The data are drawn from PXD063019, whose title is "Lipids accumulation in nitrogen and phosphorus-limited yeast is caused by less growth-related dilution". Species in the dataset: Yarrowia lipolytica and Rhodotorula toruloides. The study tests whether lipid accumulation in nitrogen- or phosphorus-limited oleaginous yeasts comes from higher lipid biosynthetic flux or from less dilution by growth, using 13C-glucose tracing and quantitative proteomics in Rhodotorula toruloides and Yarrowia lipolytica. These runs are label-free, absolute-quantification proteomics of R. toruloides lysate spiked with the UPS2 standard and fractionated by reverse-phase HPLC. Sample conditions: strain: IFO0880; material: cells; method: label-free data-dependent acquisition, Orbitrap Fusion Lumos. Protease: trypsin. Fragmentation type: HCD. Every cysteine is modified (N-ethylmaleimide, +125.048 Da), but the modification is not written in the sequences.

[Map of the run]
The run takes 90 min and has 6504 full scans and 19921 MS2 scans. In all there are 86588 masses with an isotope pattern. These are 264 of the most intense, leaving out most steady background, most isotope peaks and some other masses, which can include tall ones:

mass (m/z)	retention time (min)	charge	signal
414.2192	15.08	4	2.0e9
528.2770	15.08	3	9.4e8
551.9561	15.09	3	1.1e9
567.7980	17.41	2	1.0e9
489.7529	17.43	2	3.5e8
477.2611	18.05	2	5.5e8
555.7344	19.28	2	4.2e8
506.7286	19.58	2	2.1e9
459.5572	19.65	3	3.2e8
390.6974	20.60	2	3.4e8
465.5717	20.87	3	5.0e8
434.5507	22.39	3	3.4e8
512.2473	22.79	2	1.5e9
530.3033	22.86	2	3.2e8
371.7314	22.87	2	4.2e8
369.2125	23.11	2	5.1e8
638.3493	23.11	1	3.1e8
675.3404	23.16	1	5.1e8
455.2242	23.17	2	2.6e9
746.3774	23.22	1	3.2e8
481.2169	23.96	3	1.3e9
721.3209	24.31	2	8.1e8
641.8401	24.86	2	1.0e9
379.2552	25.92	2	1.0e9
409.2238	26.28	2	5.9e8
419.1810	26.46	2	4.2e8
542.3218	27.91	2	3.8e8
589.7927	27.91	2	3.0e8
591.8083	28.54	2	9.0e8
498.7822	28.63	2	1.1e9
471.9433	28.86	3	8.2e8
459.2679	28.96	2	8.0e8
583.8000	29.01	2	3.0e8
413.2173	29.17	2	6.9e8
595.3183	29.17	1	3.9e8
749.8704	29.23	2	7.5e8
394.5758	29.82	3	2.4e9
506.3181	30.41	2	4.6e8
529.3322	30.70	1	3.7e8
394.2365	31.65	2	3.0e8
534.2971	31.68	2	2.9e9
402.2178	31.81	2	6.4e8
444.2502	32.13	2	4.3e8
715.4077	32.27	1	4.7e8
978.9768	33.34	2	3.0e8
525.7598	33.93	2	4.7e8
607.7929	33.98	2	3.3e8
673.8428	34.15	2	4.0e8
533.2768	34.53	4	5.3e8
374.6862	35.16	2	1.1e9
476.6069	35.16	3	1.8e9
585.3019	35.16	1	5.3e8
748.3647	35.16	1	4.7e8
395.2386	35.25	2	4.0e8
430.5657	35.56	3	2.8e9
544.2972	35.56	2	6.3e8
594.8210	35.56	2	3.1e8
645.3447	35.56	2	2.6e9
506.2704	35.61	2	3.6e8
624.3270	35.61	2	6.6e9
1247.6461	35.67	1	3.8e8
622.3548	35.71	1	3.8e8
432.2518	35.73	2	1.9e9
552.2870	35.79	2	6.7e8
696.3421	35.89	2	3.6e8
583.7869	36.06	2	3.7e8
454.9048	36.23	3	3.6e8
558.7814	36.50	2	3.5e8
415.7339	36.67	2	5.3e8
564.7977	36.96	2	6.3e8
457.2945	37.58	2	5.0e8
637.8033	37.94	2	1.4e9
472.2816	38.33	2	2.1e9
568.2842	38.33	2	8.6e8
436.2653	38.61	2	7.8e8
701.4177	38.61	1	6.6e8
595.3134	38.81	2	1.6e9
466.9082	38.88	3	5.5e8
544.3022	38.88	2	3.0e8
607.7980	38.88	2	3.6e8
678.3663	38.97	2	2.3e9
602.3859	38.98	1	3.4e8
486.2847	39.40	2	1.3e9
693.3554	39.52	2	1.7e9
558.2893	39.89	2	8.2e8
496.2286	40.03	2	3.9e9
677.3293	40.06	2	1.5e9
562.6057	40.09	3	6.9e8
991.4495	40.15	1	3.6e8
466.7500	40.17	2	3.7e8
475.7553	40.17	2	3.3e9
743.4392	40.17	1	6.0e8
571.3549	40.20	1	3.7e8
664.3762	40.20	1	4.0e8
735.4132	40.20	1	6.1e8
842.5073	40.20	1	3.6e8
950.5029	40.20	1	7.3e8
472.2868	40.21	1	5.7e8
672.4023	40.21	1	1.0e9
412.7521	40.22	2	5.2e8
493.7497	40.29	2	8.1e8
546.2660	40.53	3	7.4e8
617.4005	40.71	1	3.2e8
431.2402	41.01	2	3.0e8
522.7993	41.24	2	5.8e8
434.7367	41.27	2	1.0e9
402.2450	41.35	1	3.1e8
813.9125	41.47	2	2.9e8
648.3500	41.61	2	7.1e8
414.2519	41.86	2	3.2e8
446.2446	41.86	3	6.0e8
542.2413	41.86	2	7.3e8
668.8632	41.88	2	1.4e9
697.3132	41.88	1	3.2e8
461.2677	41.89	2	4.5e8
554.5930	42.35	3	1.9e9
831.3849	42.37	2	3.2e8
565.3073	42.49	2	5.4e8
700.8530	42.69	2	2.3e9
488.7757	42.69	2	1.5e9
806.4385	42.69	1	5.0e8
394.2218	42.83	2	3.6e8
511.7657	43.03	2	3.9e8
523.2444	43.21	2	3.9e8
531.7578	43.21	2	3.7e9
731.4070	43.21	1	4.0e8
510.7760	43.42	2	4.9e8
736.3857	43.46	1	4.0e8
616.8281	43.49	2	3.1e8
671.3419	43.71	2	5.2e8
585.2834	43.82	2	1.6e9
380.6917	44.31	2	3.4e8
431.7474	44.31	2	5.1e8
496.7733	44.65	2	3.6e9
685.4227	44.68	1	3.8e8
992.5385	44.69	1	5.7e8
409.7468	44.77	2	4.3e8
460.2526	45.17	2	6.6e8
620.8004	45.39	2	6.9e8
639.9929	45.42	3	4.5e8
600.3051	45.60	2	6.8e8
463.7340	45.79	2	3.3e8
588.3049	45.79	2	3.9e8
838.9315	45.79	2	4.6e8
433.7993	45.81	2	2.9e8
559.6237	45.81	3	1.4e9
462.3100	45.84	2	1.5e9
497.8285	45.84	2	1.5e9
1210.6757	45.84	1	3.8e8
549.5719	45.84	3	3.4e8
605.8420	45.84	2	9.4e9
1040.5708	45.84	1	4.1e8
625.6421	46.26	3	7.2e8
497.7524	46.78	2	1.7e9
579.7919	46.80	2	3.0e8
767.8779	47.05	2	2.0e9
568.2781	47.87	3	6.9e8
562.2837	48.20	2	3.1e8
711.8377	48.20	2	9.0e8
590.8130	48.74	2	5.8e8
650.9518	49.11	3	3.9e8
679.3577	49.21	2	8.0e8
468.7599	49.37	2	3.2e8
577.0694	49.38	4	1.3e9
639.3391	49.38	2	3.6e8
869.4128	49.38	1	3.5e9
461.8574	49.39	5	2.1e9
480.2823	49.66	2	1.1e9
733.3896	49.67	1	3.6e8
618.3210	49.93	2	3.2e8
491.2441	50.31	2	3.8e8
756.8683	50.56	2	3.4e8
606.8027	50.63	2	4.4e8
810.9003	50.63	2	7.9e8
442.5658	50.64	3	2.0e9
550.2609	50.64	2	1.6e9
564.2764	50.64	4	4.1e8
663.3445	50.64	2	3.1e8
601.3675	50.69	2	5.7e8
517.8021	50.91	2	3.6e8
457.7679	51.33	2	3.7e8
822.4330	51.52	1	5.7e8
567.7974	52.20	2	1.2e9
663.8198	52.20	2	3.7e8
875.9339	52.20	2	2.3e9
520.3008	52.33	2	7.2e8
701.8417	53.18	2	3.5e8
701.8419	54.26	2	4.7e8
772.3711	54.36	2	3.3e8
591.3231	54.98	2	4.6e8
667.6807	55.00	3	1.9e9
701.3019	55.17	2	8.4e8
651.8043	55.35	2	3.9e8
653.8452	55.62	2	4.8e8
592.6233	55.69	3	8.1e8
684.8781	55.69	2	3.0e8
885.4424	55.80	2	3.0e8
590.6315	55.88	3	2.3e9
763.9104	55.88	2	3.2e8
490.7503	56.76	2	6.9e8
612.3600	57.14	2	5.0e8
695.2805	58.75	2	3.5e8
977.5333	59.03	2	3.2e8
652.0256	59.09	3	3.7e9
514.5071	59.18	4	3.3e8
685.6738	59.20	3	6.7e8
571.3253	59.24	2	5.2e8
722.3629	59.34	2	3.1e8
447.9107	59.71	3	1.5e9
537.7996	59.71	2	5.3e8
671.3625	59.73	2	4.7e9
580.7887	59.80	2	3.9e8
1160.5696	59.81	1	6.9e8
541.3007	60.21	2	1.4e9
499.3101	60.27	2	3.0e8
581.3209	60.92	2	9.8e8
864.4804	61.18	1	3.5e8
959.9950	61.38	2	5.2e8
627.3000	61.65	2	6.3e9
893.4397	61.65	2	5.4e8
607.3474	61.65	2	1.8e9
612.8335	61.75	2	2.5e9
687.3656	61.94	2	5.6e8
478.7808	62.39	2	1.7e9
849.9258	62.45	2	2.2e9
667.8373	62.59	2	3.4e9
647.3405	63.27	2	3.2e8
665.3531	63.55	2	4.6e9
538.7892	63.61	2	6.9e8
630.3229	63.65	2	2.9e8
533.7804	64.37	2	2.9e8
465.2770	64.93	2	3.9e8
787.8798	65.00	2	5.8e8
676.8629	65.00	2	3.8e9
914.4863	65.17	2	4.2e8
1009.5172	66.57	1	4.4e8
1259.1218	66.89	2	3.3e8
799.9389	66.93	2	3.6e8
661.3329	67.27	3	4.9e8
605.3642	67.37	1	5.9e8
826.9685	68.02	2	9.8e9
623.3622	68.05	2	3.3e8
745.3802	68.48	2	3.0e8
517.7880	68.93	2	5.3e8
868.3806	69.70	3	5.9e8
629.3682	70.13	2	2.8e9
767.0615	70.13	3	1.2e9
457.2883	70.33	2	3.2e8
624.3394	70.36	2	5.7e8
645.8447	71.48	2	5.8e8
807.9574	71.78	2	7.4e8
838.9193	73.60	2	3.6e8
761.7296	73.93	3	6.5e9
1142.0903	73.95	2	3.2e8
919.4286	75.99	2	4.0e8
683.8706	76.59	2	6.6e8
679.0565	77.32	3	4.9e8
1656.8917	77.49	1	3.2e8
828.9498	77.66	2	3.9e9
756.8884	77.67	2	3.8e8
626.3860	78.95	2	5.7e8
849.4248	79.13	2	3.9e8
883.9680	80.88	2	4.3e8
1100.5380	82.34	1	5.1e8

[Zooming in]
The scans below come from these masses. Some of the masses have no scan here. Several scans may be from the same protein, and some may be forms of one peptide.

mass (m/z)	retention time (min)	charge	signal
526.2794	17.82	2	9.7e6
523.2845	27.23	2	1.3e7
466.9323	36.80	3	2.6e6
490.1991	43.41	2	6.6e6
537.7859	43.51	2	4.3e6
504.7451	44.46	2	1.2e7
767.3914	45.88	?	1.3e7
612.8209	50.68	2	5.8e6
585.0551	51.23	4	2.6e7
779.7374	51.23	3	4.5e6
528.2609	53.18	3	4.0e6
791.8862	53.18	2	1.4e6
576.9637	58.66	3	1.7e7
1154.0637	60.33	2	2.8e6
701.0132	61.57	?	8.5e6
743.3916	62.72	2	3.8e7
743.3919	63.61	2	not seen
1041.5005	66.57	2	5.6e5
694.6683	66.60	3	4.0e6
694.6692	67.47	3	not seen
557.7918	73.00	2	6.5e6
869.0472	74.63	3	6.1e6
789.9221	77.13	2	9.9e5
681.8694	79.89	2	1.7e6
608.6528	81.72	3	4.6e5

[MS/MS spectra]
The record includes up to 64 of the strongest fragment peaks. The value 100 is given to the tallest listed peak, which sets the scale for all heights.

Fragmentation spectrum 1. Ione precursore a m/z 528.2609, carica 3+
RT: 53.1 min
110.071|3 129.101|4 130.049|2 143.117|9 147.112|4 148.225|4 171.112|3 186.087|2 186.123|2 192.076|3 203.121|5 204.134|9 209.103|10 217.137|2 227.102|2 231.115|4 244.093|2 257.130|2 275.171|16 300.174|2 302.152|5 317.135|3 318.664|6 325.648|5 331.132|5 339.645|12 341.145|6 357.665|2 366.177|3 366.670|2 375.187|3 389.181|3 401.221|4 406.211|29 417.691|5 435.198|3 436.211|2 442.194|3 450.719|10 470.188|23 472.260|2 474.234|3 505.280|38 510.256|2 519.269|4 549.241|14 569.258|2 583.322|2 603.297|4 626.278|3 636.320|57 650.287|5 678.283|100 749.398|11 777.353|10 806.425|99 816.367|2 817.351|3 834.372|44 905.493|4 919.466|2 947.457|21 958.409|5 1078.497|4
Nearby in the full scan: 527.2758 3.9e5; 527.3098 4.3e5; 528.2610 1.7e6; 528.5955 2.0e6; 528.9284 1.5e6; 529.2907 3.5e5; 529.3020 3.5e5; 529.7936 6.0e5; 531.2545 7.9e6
Fragment assignments: {"147.11": "y1 +K", "204.13": "y2 +G", "275.17": "y3 +A", "406.21": "y4 +M", "505.28": "y5 +V", "636.32": "y6 +M", "318.66": "y6 2+", "749.40": "y7 +L", "806.43": "y8 +G", "905.49": "y9 +V", "209.10": "b2 +AH", "435.20": "b4 +PE", "549.24": "b5 +N", "678.28": "b6 +E", "339.65": "b6 2+", "777.35": "b7 +V", "389.18": "b7 2+", "834.37": "b8 +G", "417.69": "b8 2+", "947.46": "b9 +L", "474.23": "b9 2+", "1078.50": "b10 +M", "129.10": "y1-H2O", "186.12": "y2-H2O", "331.13": "b6-NH3 2+", "816.37": "b8-H2O", "817.35": "b8-NH3", "650.29": "a6", "919.47": "a9", "143.12": "int(GL-CO)", "171.11": "int(GL)", "203.12": "int(MV-CO)", "227.10": "int(PE)", "231.12": "int(MV)", "244.09": "int(EN)", "302.15": "int(GLM)", "341.15": "int(PEN)", "401.22": "int(VGLM)", "470.19": "int(PENE)", "569.26": "int(PENEV)", "626.28": "int(PENEVG)", "110.07": "immonium H"}
Interpretation: AHPENEVGLMVMAGK
Confidence: very strong

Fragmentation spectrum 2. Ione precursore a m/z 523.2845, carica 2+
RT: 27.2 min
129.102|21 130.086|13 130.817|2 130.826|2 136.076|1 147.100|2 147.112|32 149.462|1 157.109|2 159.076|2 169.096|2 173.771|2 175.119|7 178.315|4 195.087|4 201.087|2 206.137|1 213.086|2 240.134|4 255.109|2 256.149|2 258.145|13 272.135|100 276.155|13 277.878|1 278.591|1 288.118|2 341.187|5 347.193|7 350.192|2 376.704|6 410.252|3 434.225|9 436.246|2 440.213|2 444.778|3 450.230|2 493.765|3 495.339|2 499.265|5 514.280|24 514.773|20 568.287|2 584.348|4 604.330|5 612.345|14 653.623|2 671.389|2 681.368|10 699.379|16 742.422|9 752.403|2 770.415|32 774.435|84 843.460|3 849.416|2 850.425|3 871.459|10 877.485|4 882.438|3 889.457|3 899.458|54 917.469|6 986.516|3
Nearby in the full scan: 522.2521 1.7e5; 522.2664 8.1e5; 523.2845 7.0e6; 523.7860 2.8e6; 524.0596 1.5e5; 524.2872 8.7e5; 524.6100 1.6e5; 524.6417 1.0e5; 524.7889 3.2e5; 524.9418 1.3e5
Fragment assignments: {"147.11": "y1 +K", "276.16": "y2 +E", "347.19": "y3 +A", "434.23": "y4 +S", "604.33": "y6 +GL", "774.44": "y8 +GL", "889.46": "y9 +N[Deamidated]", "272.14": "b2 +RN[Deamidated]", "499.27": "b5 +GLG", "612.35": "b6 +L", "699.38": "b7 +S", "350.19": "b7 2+", "770.42": "b8 +A", "899.46": "b9 +E", "450.23": "b9 2+", "129.10": "y1-H2O", "130.09": "y1-NH3", "258.15": "y2-H2O", "871.46": "y9-H2O", "255.11": "b2-NH3", "681.37": "b7-H2O", "341.19": "b7-H2O 2+", "752.40": "b8-H2O", "376.70": "b8-H2O 2+", "882.44": "b9-NH3", "584.35": "a6", "742.42": "a8", "514.28": "p-H2O 2+", "514.77": "p-NH3 2+", "159.08": "int(SA)", "201.09": "int(AE)", "288.12": "int(SAE)"}
Interpretation: RN[Deamidated]GLGLSAEK
Confidence: very strong

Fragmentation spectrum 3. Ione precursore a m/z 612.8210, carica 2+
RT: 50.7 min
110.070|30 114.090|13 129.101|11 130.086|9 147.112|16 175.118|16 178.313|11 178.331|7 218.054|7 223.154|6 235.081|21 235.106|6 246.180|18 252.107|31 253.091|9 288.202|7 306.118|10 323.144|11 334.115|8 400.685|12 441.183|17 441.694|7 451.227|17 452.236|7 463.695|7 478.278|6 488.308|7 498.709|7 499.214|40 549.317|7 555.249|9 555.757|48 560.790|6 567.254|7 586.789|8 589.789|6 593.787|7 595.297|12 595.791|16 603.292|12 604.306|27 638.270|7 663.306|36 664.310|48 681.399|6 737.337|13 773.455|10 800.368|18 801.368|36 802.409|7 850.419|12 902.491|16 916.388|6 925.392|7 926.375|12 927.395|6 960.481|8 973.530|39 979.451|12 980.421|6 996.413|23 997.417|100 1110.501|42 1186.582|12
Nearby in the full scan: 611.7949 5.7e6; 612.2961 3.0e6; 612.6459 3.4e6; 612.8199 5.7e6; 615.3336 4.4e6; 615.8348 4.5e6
Fragment assignments: {"147.11": "y1 +K", "246.18": "y2 +V", "488.31": "y4 +LE", "773.46": "y6 +WV", "902.49": "y7 +E", "973.53": "y8 +A", "252.11": "b2 +NH", "323.14": "b3 +A", "638.27": "b5 +EW", "737.34": "b6 +V", "850.42": "b7 +L", "979.45": "b8 +E", "129.10": "y1-H2O", "130.09": "y1-NH3", "235.08": "b2-NH3", "306.12": "b3-NH3", "604.31": "p-NH3 2+", "110.07": "immonium H"}
Interpretation: NHAEWVLEVK
Confidence: very strong

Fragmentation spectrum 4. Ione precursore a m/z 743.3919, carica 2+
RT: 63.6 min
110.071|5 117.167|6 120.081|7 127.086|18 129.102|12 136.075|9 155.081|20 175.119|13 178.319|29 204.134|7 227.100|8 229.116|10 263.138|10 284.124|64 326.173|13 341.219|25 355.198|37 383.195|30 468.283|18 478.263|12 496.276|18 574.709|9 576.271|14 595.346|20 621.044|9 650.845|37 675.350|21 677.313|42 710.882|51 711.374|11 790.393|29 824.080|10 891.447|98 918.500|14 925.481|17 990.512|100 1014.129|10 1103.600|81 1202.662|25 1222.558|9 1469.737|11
Fragment assignments: {"204.13": "y2 +GK", "576.27": "y5 +QDE", "677.31": "y6 +T", "790.39": "y7 +L", "891.45": "y8 +T", "990.51": "y9 +V", "1103.60": "y10 +L", "1202.66": "y11 +V", "155.08": "b2 +GP", "284.12": "b3 +E", "383.20": "b4 +V", "496.28": "b5 +L", "595.35": "b6 +V", "129.10": "y1-H2O", "478.26": "b5-H2O", "127.09": "a2", "355.20": "a4", "468.28": "a5", "229.12": "int(EV)", "326.17": "int(PEV)"}
Interpretation: GPEVLVTLTQDEGK
Confidence: very strong

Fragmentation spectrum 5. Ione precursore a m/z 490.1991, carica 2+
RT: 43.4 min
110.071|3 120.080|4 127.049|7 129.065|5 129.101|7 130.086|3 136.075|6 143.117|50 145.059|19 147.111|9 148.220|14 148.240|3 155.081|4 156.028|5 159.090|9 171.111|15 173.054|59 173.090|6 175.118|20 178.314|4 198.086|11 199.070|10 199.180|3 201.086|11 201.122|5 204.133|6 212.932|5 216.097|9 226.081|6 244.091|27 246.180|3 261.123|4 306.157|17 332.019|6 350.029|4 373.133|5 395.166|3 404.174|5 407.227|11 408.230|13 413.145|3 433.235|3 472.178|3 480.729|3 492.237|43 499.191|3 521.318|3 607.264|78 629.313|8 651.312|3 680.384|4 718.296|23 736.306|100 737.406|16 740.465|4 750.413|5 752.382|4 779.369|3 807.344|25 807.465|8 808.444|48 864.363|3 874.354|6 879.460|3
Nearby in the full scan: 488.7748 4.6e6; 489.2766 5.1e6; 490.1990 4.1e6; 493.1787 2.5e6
Fragment assignments: {"175.12": "y1 +R", "306.16": "y2 +M", "492.24": "y3 +W", "607.26": "y4 +D", "736.31": "y5 +E", "807.34": "y6 +A", "404.17": "y6 2+", "864.36": "y7 +G", "173.05": "b2 +DG", "244.09": "b3 +A", "373.13": "b4 +E", "718.30": "y5-H2O", "395.17": "y6-H2O 2+", "226.08": "b3-H2O", "145.06": "a2", "216.10": "a3", "129.07": "int(GA)", "173.09": "int(AE-CO)", "201.09": "int(AE)", "159.09": "immonium W"}
Interpretation: DGAEDWMR
Confidence: very strong

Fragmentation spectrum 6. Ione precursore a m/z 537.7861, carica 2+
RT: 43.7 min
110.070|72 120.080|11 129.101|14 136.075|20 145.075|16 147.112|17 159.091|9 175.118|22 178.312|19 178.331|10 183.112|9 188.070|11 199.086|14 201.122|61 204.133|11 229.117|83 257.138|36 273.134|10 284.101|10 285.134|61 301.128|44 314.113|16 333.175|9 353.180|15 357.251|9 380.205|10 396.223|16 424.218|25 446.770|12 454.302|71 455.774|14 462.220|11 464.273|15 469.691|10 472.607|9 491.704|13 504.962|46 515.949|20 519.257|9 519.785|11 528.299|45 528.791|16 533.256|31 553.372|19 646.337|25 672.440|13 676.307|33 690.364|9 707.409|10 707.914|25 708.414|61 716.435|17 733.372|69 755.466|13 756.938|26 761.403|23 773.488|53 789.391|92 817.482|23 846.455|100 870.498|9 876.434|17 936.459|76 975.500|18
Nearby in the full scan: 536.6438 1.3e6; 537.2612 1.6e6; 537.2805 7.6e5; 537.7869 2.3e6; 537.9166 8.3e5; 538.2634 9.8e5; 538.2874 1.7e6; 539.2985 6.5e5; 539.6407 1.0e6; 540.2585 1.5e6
Fragment assignments: {"147.11": "y1 +K", "204.13": "y2 +G", "333.18": "y3 +E", "462.22": "y4 +E", "533.26": "y5 +A", "646.34": "y6 +L", "733.37": "y7 +S", "846.46": "y8 +I", "975.50": "y9 +E", "229.12": "b2 +VE", "129.10": "y1-H2O", "201.12": "a2"}
Interpretation: VEISLAEEGK
Confidence: very strong

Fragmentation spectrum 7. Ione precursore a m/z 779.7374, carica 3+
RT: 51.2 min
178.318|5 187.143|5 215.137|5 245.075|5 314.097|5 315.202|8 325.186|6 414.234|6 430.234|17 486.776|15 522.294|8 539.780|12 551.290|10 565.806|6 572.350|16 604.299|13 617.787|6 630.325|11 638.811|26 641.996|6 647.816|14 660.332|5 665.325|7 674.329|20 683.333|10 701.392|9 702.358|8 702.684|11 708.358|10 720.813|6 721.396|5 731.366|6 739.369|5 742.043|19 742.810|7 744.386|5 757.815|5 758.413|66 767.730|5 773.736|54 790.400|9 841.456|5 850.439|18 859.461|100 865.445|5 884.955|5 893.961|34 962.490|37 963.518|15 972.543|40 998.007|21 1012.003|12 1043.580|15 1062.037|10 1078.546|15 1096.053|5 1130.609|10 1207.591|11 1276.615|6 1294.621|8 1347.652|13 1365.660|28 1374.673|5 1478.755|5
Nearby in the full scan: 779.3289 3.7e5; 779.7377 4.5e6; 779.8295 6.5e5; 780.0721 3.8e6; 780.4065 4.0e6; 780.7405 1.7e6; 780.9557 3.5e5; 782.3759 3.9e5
Fragment assignments: {"315.20": "y3 +PAK", "572.35": "y5 +TR", "701.39": "y6 +E", "758.41": "y7 +G", "859.46": "y8 +T", "430.23": "y8 2+", "972.54": "y9 +L", "486.78": "y9 2+", "1043.58": "y10 +A", "522.29": "y10 2+", "1130.61": "y11 +S", "565.81": "y11 2+", "630.33": "y12 2+ +E", "1374.67": "y13 +D", "744.39": "y14 2+ +I", "865.45": "y16 2+ +LE", "893.96": "y17 2+ +G", "962.49": "y18 2+ +H", "998.01": "y19 2+ +A", "1062.04": "y20 2+ +Q", "708.36": "y20 3+", "742.04": "y21 3+ +T", "215.14": "b2 +LT", "414.23": "b4 +QA", "551.29": "b5 +H", "721.40": "b7 +GL", "850.44": "b8 +E", "963.52": "b9 +I", "1078.55": "b10 +D", "539.78": "b10 2+", "1207.59": "b11 +E", "604.30": "b11 2+", "1294.62": "b12 +S", "647.82": "b12 2+", "1365.66": "b13 +A", "683.33": "b13 2+", "1478.76": "b14 +L", "790.40": "b15 2+ +T", "1012.00": "b19 2+", "1096.05": "b21 2+ +PA", "841.46": "y8-H2O", "884.96": "y17-H2O 2+", "325.19": "b3-H2O", "1276.62": "b12-H2O", "638.81": "b12-H2O 2+", "1347.65": "b13-H2O", "674.33": "b13-H2O 2+", "731.37": "b14-NH3 2+", "187.14": "a2", "773.74": "p-H2O 3+", "245.08": "int(DE)"}
Interpretation: LTQAHGLEIDESALTGETRPAK
Confidence: very strong

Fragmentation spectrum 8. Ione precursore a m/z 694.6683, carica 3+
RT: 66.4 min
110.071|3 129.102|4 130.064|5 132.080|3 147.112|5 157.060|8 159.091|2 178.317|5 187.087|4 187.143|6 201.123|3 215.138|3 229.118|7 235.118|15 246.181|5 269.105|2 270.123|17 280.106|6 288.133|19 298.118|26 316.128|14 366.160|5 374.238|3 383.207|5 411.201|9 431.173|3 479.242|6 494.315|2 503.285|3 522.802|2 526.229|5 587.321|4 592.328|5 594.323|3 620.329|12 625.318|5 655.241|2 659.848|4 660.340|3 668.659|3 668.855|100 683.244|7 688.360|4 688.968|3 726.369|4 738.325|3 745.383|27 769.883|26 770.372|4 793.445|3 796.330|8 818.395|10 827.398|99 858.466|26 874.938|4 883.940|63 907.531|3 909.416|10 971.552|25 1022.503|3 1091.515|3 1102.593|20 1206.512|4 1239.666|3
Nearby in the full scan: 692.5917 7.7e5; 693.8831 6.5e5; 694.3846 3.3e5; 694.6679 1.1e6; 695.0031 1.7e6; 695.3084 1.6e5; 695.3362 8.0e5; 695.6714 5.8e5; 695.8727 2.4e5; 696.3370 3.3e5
Fragment assignments: {"147.11": "y1 +K", "246.18": "y2 +V", "374.24": "y3 +Q", "503.29": "y4 +E", "688.36": "y6 +NA", "745.38": "y7 +G", "858.47": "y8 +I", "971.55": "y9 +I", "1102.59": "y10 +M", "620.33": "y11 2+ +H", "668.86": "y12 2+ +P", "726.37": "y13 2+ +D", "769.88": "y14 2+ +S", "827.40": "y15 2+ +D", "883.94": "y16 2+ +I", "316.13": "b2 +EW", "129.10": "y1-H2O", "659.85": "y12-H2O 2+", "660.34": "y12-NH3 2+", "818.40": "y15-H2O 2+", "874.94": "y16-H2O 2+", "298.12": "b2-H2O", "411.20": "b3-H2O", "526.23": "b4-H2O", "288.13": "a2", "201.12": "int(ID-CO)", "229.12": "int(ID)", "235.12": "int(PH)", "269.11": "int(HM)", "366.16": "int(PHM)", "479.24": "int(PHMI)", "592.33": "int(PHMII)", "110.07": "immonium H", "159.09": "immonium W"}
Interpretation: EWIDSDPHMIIGNAEQVK
Confidence: very strong

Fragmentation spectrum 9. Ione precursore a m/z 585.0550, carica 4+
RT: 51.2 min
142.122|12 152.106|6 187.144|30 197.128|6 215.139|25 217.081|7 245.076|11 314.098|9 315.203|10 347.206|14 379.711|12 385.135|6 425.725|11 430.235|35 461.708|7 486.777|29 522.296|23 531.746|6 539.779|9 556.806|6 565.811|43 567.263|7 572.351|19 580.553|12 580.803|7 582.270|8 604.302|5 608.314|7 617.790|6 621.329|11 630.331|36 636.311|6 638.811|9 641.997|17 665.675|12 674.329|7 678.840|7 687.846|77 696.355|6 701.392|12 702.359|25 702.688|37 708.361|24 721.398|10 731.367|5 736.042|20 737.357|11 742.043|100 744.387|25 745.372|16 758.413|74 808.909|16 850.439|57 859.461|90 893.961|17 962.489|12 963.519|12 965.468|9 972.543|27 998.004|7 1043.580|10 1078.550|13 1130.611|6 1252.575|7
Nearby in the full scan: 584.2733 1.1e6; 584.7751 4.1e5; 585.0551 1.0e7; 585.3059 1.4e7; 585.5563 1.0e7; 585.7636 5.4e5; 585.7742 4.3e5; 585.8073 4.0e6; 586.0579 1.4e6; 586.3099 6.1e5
The same neutral mass as scan 7, at another charge and at about the same time. Recurring here: that scan's y11 2+, y12 2+, y14 2+, y17 2+, y18 2+, y19 2+, y20 3+ and y21 3+.
Fragment assignments: {"315.20": "y3 +PAK", "572.35": "y5 +TR", "701.39": "y6 +E", "758.41": "y7 +G", "379.71": "y7 2+", "859.46": "y8 +T", "430.24": "y8 2+", "972.54": "y9 +L", "486.78": "y9 2+", "1043.58": "y10 +A", "522.30": "y10 2+", "1130.61": "y11 +S", "565.81": "y11 2+", "630.33": "y12 2+ +E", "687.85": "y13 2+ +D", "744.39": "y14 2+ +I", "808.91": "y15 2+ +E", "893.96": "y17 2+ +GL", "962.49": "y18 2+ +H", "642.00": "y18 3+", "998.00": "y19 2+ +A", "665.68": "y19 3+", "708.36": "y20 3+ +Q", "742.04": "y21 3+ +T", "215.14": "b2 +LT", "608.31": "b6", "721.40": "b7 +L", "850.44": "b8 +E", "425.73": "b8 2+", "963.52": "b9 +I", "1078.55": "b10 +D", "539.78": "b10 2+", "604.30": "b11 2+ +E", "556.81": "y11-H2O 2+", "621.33": "y12-H2O 2+", "678.84": "y13-H2O 2+", "197.13": "b2-H2O", "638.81": "b12-H2O 2+", "674.33": "b13-H2O 2+", "731.37": "b14-NH3 2+", "187.14": "a2", "580.55": "p-H2O 4+", "580.80": "p-NH3 4+", "217.08": "int(ES)", "245.08": "int(DE)"}
Interpretation: LTQAHGLEIDESALTGETRPAK
Confidence: very strong

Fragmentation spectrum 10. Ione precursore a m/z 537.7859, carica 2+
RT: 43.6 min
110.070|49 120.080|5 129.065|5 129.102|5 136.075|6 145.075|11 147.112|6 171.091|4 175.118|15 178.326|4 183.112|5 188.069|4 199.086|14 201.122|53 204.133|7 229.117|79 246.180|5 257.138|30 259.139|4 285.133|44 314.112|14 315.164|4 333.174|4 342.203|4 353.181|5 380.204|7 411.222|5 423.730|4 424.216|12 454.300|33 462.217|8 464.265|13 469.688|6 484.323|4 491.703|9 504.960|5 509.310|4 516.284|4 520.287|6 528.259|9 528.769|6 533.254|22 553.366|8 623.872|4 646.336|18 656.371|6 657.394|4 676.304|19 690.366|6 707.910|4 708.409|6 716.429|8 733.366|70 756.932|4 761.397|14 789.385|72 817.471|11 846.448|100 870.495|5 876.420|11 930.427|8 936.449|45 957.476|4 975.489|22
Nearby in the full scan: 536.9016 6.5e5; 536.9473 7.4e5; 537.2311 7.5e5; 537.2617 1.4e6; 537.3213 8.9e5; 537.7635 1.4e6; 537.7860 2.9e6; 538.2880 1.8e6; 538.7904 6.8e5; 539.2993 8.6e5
Same precursor as scan 6 and at about the same time. Shared peaks include that scan's y2, y3, y4, y5, y6, y7, y8 and y9.
Fragment assignments: {"147.11": "y1 +K", "204.13": "y2 +G", "333.17": "y3 +E", "462.22": "y4 +E", "533.25": "y5 +A", "646.34": "y6 +L", "733.37": "y7 +S", "846.45": "y8 +I", "423.73": "y8 2+", "975.49": "y9 +E", "229.12": "b2 +VE", "342.20": "b3 +I", "129.10": "y1-H2O", "315.16": "y3-H2O", "957.48": "y9-H2O", "411.22": "b4-H2O", "201.12": "a2"}
Interpretation: VEISLAEEGK
Confidence: very strong

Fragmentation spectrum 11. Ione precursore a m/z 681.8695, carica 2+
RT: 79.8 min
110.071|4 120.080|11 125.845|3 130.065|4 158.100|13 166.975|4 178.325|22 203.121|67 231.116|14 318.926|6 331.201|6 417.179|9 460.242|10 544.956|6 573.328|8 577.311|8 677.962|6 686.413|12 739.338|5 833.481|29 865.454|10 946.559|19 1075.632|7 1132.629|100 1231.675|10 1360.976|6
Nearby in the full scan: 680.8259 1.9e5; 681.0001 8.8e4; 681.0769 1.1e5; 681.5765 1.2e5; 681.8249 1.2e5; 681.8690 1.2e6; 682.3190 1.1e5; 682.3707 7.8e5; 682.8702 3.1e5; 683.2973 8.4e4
Fragment assignments: {"331.20": "y3 +SPK", "460.24": "y4 +E", "573.33": "y5 +I", "686.41": "y6 +L", "833.48": "y7 +F", "946.56": "y8 +L", "1132.63": "y10 +GE", "1231.68": "y11 +V", "231.12": "b2 +MV", "417.18": "b4 +GE", "203.12": "a2", "120.08": "immonium F"}
Interpretation: MVGELFLIESPK
Confidence: very strong

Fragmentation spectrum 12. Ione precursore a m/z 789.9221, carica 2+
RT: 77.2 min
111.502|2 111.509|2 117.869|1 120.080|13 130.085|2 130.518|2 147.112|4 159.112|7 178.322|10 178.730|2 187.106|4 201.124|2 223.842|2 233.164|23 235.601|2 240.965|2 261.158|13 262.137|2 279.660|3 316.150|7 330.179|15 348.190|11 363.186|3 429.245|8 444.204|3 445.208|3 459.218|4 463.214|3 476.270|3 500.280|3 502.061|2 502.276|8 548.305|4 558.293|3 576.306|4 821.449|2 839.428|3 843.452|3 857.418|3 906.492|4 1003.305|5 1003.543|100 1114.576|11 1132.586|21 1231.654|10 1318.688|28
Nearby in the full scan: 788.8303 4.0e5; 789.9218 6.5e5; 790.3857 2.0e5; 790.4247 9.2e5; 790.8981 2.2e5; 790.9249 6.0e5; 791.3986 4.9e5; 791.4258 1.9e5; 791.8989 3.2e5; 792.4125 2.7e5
Fragment assignments: {"147.11": "y1 +K", "363.19": "y3 +SE", "476.27": "y4 +L", "906.49": "y8", "1003.54": "y9 +P", "502.28": "y9 2+", "1132.59": "y10 +E", "1231.65": "y11 +V", "1318.69": "y12 +S", "261.16": "b2 +FL", "348.19": "b3 +S", "576.31": "b5 +VE", "130.09": "y1-NH3", "1114.58": "y10-H2O", "330.18": "b3-H2O", "429.25": "b4-H2O", "558.29": "b5-H2O", "233.16": "a2", "548.31": "a5", "159.11": "int(SV-CO)", "187.11": "int(SV)", "201.12": "int(LS)", "316.15": "int(SVE)", "120.08": "immonium F"}
Interpretation: FLSVEPGPYLLSEK
Confidence: very strong

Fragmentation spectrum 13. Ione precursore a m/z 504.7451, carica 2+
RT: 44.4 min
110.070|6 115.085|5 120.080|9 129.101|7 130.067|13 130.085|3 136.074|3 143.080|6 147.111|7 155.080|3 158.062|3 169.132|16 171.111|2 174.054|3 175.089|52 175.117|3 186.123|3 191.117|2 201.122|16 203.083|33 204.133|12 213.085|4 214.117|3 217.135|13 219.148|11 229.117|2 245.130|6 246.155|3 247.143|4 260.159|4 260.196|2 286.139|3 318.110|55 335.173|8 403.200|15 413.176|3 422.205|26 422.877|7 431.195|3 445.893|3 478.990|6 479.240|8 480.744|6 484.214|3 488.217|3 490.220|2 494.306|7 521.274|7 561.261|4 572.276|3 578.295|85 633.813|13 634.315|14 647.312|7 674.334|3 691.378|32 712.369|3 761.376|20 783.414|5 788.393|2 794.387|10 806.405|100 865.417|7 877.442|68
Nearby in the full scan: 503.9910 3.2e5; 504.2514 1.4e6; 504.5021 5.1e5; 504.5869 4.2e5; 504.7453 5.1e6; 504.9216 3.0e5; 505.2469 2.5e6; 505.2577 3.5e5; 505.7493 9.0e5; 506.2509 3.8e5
Fragment assignments: {"147.11": "y1 +K", "204.13": "y2 +G", "335.17": "y3 +M", "422.21": "y4 +S", "521.27": "y5 +V", "578.30": "y6 +G", "691.38": "y7 +I", "806.41": "y8 +D", "877.44": "y9 +A", "203.08": "b2 +MA", "318.11": "b3 +D", "431.20": "b4 +I", "488.22": "b5 +G", "129.10": "y1-H2O", "130.09": "y1-NH3", "186.12": "y2-H2O", "788.39": "y8-H2O", "175.09": "a2", "403.20": "a4", "171.11": "int(IG)", "201.12": "int(DI-CO)", "229.12": "int(DI)", "286.14": "int(DIG)"}
Interpretation: MADIGVSMGK
Confidence: very strong

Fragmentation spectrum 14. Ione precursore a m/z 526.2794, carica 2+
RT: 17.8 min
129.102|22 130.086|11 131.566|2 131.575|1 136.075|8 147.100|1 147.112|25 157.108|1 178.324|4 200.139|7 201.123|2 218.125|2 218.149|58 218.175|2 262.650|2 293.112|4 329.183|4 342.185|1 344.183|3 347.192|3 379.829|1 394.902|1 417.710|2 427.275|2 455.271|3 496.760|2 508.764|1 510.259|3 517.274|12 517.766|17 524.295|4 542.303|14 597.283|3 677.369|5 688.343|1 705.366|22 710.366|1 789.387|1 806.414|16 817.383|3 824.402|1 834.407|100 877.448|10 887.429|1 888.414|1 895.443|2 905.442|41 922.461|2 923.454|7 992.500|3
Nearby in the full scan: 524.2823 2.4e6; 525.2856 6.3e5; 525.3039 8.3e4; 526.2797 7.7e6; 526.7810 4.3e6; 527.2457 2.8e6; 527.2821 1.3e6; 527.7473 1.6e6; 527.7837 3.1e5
Fragment assignments: {"147.11": "y1 +K", "218.15": "y2 +A", "347.19": "y3 +E", "510.26": "y4 +Y", "597.28": "y5 +S", "710.37": "y6 +L", "824.40": "y7 +N", "895.44": "y8 +A", "342.19": "b3 +RAN", "455.27": "b4 +L", "542.30": "b5 +S", "705.37": "b6 +Y", "834.41": "b7 +E", "417.71": "b7 2+", "905.44": "b8 +A", "129.10": "y1-H2O", "130.09": "y1-NH3", "200.14": "y2-H2O", "201.12": "y2-NH3", "329.18": "y3-H2O", "806.41": "y7-H2O", "877.45": "y8-H2O", "524.30": "b5-H2O", "262.65": "b5-H2O 2+", "688.34": "b6-NH3", "344.18": "b6-H2O 2+", "817.38": "b7-NH3", "887.43": "b8-H2O", "888.41": "b8-NH3", "427.28": "a4", "677.37": "a6", "517.27": "p-H2O 2+", "517.77": "p-NH3 2+", "293.11": "int(YE)", "136.08": "immonium Y"}
Interpretation: RANLSYEAK
Confidence: very strong

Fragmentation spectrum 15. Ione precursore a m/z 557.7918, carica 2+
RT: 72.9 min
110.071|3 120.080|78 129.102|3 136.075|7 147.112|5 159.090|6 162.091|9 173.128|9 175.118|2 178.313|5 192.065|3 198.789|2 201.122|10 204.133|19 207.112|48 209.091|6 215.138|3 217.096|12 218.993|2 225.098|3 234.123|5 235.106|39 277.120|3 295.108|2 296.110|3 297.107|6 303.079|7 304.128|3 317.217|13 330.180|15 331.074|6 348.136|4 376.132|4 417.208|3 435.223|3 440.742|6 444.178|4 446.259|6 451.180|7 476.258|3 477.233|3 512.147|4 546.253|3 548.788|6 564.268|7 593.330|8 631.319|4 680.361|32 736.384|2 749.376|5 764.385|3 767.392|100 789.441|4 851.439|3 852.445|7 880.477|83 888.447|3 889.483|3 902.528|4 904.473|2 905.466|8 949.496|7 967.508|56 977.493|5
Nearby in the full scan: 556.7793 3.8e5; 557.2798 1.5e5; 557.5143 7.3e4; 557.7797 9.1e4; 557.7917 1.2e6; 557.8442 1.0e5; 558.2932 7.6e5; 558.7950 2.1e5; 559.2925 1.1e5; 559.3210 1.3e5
Fragment assignments: {"147.11": "y1 +K", "204.13": "y2 +G", "317.22": "y3 +I", "446.26": "y4 +E", "593.33": "y5 +F", "680.36": "y6 +S", "767.39": "y7 +S", "880.48": "y8 +L", "440.74": "y8 2+", "967.51": "y9 +S", "235.11": "b2 +FS", "435.22": "b4 +LS", "129.10": "y1-H2O", "749.38": "y7-H2O", "949.50": "y9-H2O", "217.10": "b2-H2O", "330.18": "b3-H2O", "207.11": "a2", "548.79": "p-H2O 2+", "173.13": "int(SL-CO)", "201.12": "int(SL)", "277.12": "int(FE)", "451.18": "int(SSFE)", "477.23": "int(SFEI)", "120.08": "immonium F"}
Interpretation: FSLSSFEIGK
Confidence: very strong

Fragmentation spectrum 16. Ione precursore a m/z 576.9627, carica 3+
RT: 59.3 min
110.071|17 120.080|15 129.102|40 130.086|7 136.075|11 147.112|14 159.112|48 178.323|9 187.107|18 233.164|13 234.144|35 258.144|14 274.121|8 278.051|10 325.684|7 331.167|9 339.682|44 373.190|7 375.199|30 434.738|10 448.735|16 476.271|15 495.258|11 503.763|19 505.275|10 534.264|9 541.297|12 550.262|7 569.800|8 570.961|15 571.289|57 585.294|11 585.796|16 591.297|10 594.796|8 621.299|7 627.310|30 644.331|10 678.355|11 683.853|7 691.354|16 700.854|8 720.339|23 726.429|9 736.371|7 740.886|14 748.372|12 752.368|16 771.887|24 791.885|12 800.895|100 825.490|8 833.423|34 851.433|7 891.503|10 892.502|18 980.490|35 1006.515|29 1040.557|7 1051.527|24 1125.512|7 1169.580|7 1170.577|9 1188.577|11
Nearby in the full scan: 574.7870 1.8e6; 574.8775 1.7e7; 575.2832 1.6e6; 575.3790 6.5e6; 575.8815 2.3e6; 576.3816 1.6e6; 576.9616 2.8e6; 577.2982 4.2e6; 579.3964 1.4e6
Fragment assignments: {"147.11": "y1 +K", "234.14": "y2 +S", "476.27": "y4 +LE", "591.30": "y5 +D", "720.34": "y6 +E", "833.42": "y7 +L", "980.49": "y8 +F", "1051.53": "y9 +A", "1188.58": "y10 +H", "594.80": "y10 2+", "644.33": "y11 2+ +V", "752.37": "y13 2+ +SE", "800.90": "y14 2+ +P", "534.26": "y14 3+", "541.30": "b5", "678.36": "b6 +H", "339.68": "b6 2+", "375.20": "b7 2+ +A", "448.74": "b8 2+ +F", "505.28": "b9 2+ +L", "569.80": "b10 2+ +E", "627.31": "b11 2+ +D", "683.85": "b12 2+ +L", "748.37": "b13 2+ +E", "791.89": "b14 2+ +S", "129.10": "y1-H2O", "130.09": "y1-NH3", "1170.58": "y10-H2O", "585.80": "y10-H2O 2+", "331.17": "b6-NH3 2+", "570.96": "p-H2O 3+", "571.29": "p-NH3 3+", "550.26": "int(PSEVH)", "621.30": "int(PSEVHA)", "110.07": "immonium H", "120.08": "immonium F"}
Interpretation: KPSEVHAFLEDLESK
Confidence: very strong

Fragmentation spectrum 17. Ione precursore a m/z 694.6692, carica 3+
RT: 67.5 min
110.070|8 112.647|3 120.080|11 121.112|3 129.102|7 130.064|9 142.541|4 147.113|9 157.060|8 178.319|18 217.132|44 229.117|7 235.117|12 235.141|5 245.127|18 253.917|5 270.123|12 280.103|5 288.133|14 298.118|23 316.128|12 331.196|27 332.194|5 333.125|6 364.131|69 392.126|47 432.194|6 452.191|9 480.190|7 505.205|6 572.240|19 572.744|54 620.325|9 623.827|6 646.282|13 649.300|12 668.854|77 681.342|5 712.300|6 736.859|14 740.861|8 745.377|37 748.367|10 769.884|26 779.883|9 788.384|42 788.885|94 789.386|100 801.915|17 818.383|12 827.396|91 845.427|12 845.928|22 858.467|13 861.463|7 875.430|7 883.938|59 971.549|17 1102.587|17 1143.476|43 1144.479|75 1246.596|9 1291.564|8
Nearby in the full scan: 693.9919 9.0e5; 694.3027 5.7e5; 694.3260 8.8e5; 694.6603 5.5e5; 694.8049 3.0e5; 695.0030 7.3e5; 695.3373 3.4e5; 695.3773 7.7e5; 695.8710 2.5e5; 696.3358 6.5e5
Same precursor as scan 8. Recurring here: that scan's y8, y9, y10, y11 2+, y12 2+, y14 2+, y15 2+ and y16 2+.
Fragment assignments: {"147.11": "y1 +K", "745.38": "y7", "858.47": "y8 +I", "971.55": "y9 +I", "1102.59": "y10 +M", "620.33": "y11 2+ +H", "668.85": "y12 2+ +P", "769.88": "y14 2+ +SD", "827.40": "y15 2+ +D", "883.94": "y16 2+ +I", "316.13": "b2 +EW", "129.10": "y1-H2O", "818.38": "y15-H2O 2+", "875.43": "y16-NH3 2+", "298.12": "b2-H2O", "288.13": "a2", "110.07": "immonium H"}
Interpretation: EWIDSDPHMIIGNAEQVK
Confidence: very strong

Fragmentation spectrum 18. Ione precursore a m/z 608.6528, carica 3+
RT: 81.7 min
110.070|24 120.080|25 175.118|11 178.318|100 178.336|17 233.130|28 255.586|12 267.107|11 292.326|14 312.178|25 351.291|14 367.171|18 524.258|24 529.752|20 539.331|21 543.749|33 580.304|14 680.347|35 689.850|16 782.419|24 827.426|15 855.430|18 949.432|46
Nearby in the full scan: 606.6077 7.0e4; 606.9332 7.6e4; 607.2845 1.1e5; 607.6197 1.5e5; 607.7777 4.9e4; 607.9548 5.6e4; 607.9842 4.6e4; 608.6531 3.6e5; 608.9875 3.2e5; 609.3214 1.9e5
Fragment assignments: {"175.12": "y1 +R", "312.18": "y2 +H", "524.26": "y4 +PD", "680.35": "y6 +GV", "782.42": "y15 2+", "827.43": "b8", "233.13": "a2", "110.07": "immonium H", "120.08": "immonium F"}
Interpretation: M[Oxidation]IALDPIGFGLGVPDHR
Confidence: strong

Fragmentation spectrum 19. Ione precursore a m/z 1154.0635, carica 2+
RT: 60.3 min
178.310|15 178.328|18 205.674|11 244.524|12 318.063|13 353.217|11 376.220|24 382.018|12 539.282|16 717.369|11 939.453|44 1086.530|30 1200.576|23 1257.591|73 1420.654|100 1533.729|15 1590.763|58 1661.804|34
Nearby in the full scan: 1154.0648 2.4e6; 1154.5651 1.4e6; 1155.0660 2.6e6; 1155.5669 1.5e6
Fragment assignments: {"376.22": "y4", "539.28": "y5 +Y", "939.45": "y9", "1086.53": "y10 +F", "1200.58": "y11 +N", "1257.59": "y12 +G", "1420.65": "y13 +Y", "1533.73": "y14 +L", "1590.76": "y15 +G", "1661.80": "y16 +A", "717.37": "b8"}
Interpretation: VISTSSAAGLYGNFGQTNYSAAK
Confidence: strong

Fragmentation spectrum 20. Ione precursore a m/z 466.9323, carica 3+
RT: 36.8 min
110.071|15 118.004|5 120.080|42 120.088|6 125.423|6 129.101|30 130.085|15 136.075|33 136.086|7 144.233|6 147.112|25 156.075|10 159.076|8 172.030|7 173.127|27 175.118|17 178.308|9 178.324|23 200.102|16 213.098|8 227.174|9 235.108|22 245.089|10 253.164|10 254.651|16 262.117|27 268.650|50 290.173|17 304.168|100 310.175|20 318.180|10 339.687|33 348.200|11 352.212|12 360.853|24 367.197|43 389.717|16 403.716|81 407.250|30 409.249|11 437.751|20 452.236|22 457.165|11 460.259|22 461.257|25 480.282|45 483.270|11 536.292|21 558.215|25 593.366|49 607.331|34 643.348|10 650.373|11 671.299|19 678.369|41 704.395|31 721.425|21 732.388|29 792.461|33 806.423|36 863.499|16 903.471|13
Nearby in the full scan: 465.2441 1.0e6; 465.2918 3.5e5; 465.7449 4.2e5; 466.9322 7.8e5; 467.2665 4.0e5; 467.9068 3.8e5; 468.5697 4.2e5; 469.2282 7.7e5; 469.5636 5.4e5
Fragment assignments: {"147.11": "y1 +K", "310.18": "y2 +Y", "367.20": "y3 +G", "480.28": "y4 +L", "593.37": "y5 +L", "721.43": "y6 +Q", "792.46": "y7 +A", "863.50": "y8 +A", "643.35": "y11 2+ +RHE", "407.25": "b3 +LRH", "536.29": "b4 +E", "268.65": "b4 2+", "607.33": "b5 +A", "304.17": "b5 2+", "678.37": "b6 +A", "339.69": "b6 2+", "806.42": "b7 +Q", "403.72": "b7 2+", "460.26": "b8 2+ +L", "129.10": "y1-H2O", "130.09": "y1-NH3", "704.40": "y6-NH3", "253.16": "b2-NH3", "650.37": "a6", "461.26": "p-NH3 3+", "200.10": "int(AQ)", "227.17": "int(LL)", "110.07": "immonium H", "136.08": "immonium Y"}
Interpretation: LRHEAAQLLGYK
Confidence: very strong

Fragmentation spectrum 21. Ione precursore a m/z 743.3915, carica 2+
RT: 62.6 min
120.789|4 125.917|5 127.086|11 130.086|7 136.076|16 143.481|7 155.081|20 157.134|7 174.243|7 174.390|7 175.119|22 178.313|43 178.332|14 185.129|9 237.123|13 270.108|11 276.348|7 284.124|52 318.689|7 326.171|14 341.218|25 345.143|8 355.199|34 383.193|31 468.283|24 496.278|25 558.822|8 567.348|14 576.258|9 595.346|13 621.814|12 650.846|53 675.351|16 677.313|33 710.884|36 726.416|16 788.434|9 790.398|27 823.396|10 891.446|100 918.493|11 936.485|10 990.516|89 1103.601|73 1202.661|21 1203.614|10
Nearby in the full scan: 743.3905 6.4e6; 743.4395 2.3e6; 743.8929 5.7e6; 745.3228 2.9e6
Same precursor as scan 4. The peaks in common include that scan's b6, y5, y6, y7, y8, y9, y10 and y11.
Fragment assignments: {"576.26": "y5", "677.31": "y6 +T", "790.40": "y7 +L", "891.45": "y8 +T", "990.52": "y9 +V", "1103.60": "y10 +L", "1202.66": "y11 +V", "155.08": "b2 +GP", "284.12": "b3 +E", "383.19": "b4 +V", "496.28": "b5 +L", "595.35": "b6 +V", "130.09": "y1-NH3", "127.09": "a2", "355.20": "a4", "468.28": "a5", "567.35": "a6", "326.17": "int(PEV)", "345.14": "int(TQD)"}
Interpretation: GPEVLVTLTQDEGK
Confidence: very strong

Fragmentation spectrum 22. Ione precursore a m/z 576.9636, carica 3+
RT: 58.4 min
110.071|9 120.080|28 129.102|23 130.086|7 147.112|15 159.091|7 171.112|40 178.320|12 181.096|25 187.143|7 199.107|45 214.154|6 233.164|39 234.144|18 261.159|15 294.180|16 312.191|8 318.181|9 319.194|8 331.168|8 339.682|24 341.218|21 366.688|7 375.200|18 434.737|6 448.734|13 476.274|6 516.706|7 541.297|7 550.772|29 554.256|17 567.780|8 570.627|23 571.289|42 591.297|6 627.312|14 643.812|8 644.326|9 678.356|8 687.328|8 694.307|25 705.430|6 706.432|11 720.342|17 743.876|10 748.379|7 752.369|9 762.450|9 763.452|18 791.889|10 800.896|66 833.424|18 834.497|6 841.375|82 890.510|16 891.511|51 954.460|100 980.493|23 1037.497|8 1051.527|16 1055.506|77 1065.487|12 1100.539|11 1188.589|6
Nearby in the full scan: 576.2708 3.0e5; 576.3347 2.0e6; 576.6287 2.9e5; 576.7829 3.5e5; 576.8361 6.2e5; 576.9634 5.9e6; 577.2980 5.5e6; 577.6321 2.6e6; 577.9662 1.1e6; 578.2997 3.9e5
The same precursor as scan 16. The peaks in common include scan 16's y6, y7, y8, y9, y10, y11 2+, y13 2+ and y14 2+.
Fragment assignments: {"147.11": "y1 +K", "234.14": "y2 +S", "476.27": "y4 +LE", "591.30": "y5 +D", "720.34": "y6 +E", "833.42": "y7 +L", "980.49": "y8 +F", "1051.53": "y9 +A", "1188.59": "y10 +H", "644.33": "y11 2+ +V", "752.37": "y13 2+ +SE", "800.90": "y14 2+ +P", "541.30": "b5", "678.36": "b6 +H", "339.68": "b6 2+", "375.20": "b7 2+ +A", "448.73": "b8 2+ +F", "627.31": "b11 2+ +LED", "748.38": "b13 2+ +LE", "791.89": "b14 2+ +S", "129.10": "y1-H2O", "130.09": "y1-NH3", "331.17": "b6-NH3 2+", "366.69": "b7-NH3 2+", "571.29": "p-NH3 3+", "110.07": "immonium H", "120.08": "immonium F"}
Interpretation: KPSEVHAFLEDLESK
Confidence: very strong

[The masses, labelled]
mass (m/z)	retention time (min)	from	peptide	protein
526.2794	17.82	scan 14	RANLSYEAK	BY PROTMAP: gi|342319282|gb|EGU11231.1| Metallopeptidase MepB [Rhodotorula glutinis ATCC 204091] (A0A0K3C5I1)
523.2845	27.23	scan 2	RN[Deamidated]GLGLSAEK	BY PROTMAP: gi|342319282|gb|EGU11231.1| Metallopeptidase MepB [Rhodotorula glutinis ATCC 204091] (A0A0K3C5I1)
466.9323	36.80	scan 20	LRHEAAQLLGYK	BY PROTMAP: gi|342319282|gb|EGU11231.1| Metallopeptidase MepB [Rhodotorula glutinis ATCC 204091] (A0A0K3C5I1)
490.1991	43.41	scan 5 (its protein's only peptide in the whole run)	DGAEDWMR	HECT-like Ubiquitin-conjugating enzyme (E2)-binding-domain containing protein (A0A2S9ZWU9) (rests on one peptide)
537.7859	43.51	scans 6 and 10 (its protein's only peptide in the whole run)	VEISLAEEGK	BY PROTMAP: gi|472583373|gb|EMS21016.1| tubulin-specific chaperone E [Rhodosporidium toruloides NP11] gi|647401726|emb|CDR48081.1| RHTO0S16e00848g1_1 [Rhodosporidium toruloides] (A0A0K3C9D7) (rests on one peptide)
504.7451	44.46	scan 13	MADIGVSMGK	Calcium-transporting ATPase (A0A061AFI6)
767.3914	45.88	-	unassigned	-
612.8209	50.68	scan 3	NHAEWVLEVK	BY PROTMAP: gi|342319282|gb|EGU11231.1| Metallopeptidase MepB [Rhodotorula glutinis ATCC 204091] (A0A0K3C5I1)
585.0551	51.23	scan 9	LTQAHGLEIDESALTGETRPAK	Calcium-transporting ATPase (A0A061AFI6)
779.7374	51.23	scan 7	LTQAHGLEIDESALTGETRPAK	Calcium-transporting ATPase (A0A061AFI6)
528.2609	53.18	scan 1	AHPENEVGLMVMAGK	RHTO0S23e00804g1_1 (A0A061BQ01)
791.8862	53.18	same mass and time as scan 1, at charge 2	AHPENEVGLMVMAGK	RHTO0S23e00804g1_1 (A0A061BQ01)
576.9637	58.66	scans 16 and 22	KPSEVHAFLEDLESK	BY PROTMAP: gi|342319282|gb|EGU11231.1| Metallopeptidase MepB [Rhodotorula glutinis ATCC 204091] (A0A0K3C5I1)
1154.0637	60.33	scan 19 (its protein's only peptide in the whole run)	VISTSSAAGLYGNFGQTNYSAAK	MFE2 (rests on one peptide)
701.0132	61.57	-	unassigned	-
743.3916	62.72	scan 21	GPEVLVTLTQDEGK	RHTO0S23e00804g1_1 (A0A061BQ01)
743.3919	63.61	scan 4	GPEVLVTLTQDEGK	RHTO0S23e00804g1_1 (A0A061BQ01)
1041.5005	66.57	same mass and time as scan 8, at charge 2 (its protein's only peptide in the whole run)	EWIDSDPHMIIGNAEQVK	RHTO0S03e01244g1_1 (A0A061AKA5) (rests on one peptide)
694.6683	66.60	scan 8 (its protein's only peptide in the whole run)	EWIDSDPHMIIGNAEQVK	RHTO0S03e01244g1_1 (A0A061AKA5) (rests on one peptide)
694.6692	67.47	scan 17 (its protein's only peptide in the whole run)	EWIDSDPHMIIGNAEQVK	RHTO0S03e01244g1_1 (A0A061AKA5) (rests on one peptide)
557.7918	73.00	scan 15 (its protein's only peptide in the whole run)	FSLSSFEIGK	Aurora kinase (A0A0K3CMU6) (rests on one peptide)
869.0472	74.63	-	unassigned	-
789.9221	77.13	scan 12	FLSVEPGPYLLSEK	RHTO0S23e00804g1_1 (A0A061BQ01)
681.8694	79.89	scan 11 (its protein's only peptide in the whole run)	MVGELFLIESPK	RHTO0S05e07756g1_1 (A0A061AT63) (rests on one peptide)
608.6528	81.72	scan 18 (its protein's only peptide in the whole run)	M[Oxidation]IALDPIGFGLGVPDHR	BY PROTMAP: gi|472583336|gb|EMS20979.1| S-adenosylmethionine-dependent methyltransferase [Rhodosporidium toruloides NP11] gi|647401749|emb|CDR48104.1| RHTO0S16e01332g1_1 [Rhodosporidium toruloides] (A0A0K3C9M9) (rests on one peptide)

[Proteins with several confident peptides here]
- Scans 1, 4, 12 and 21: 3 peptides of RHTO0S23e00804g1_1 (RHTO0S_23e00804g, A0A061BQ01). These scans cover residues 43-71 and 194-207 of its 402 residues.
- Scans 2, 3, 14, 16, 20 and 22: 5 peptides of BY PROTMAP: gi|342319282|gb|EGU11231.1| Metallopeptidase MepB [Rhodotorula glutinis ATCC 204091] (FGENESH: predicted gene_1.795, A0A0K3C5I1). These scans cover residues 209-218, 300-308, 322-343 and 347-361 of its 1268 residues.
- Scans 7, 9 and 13: 2 peptides of Calcium-transporting ATPase (RHTO0S_01e09714g, A0A061AFI6). These scans cover residues 280-301 and 756-765 of its 1014 residues.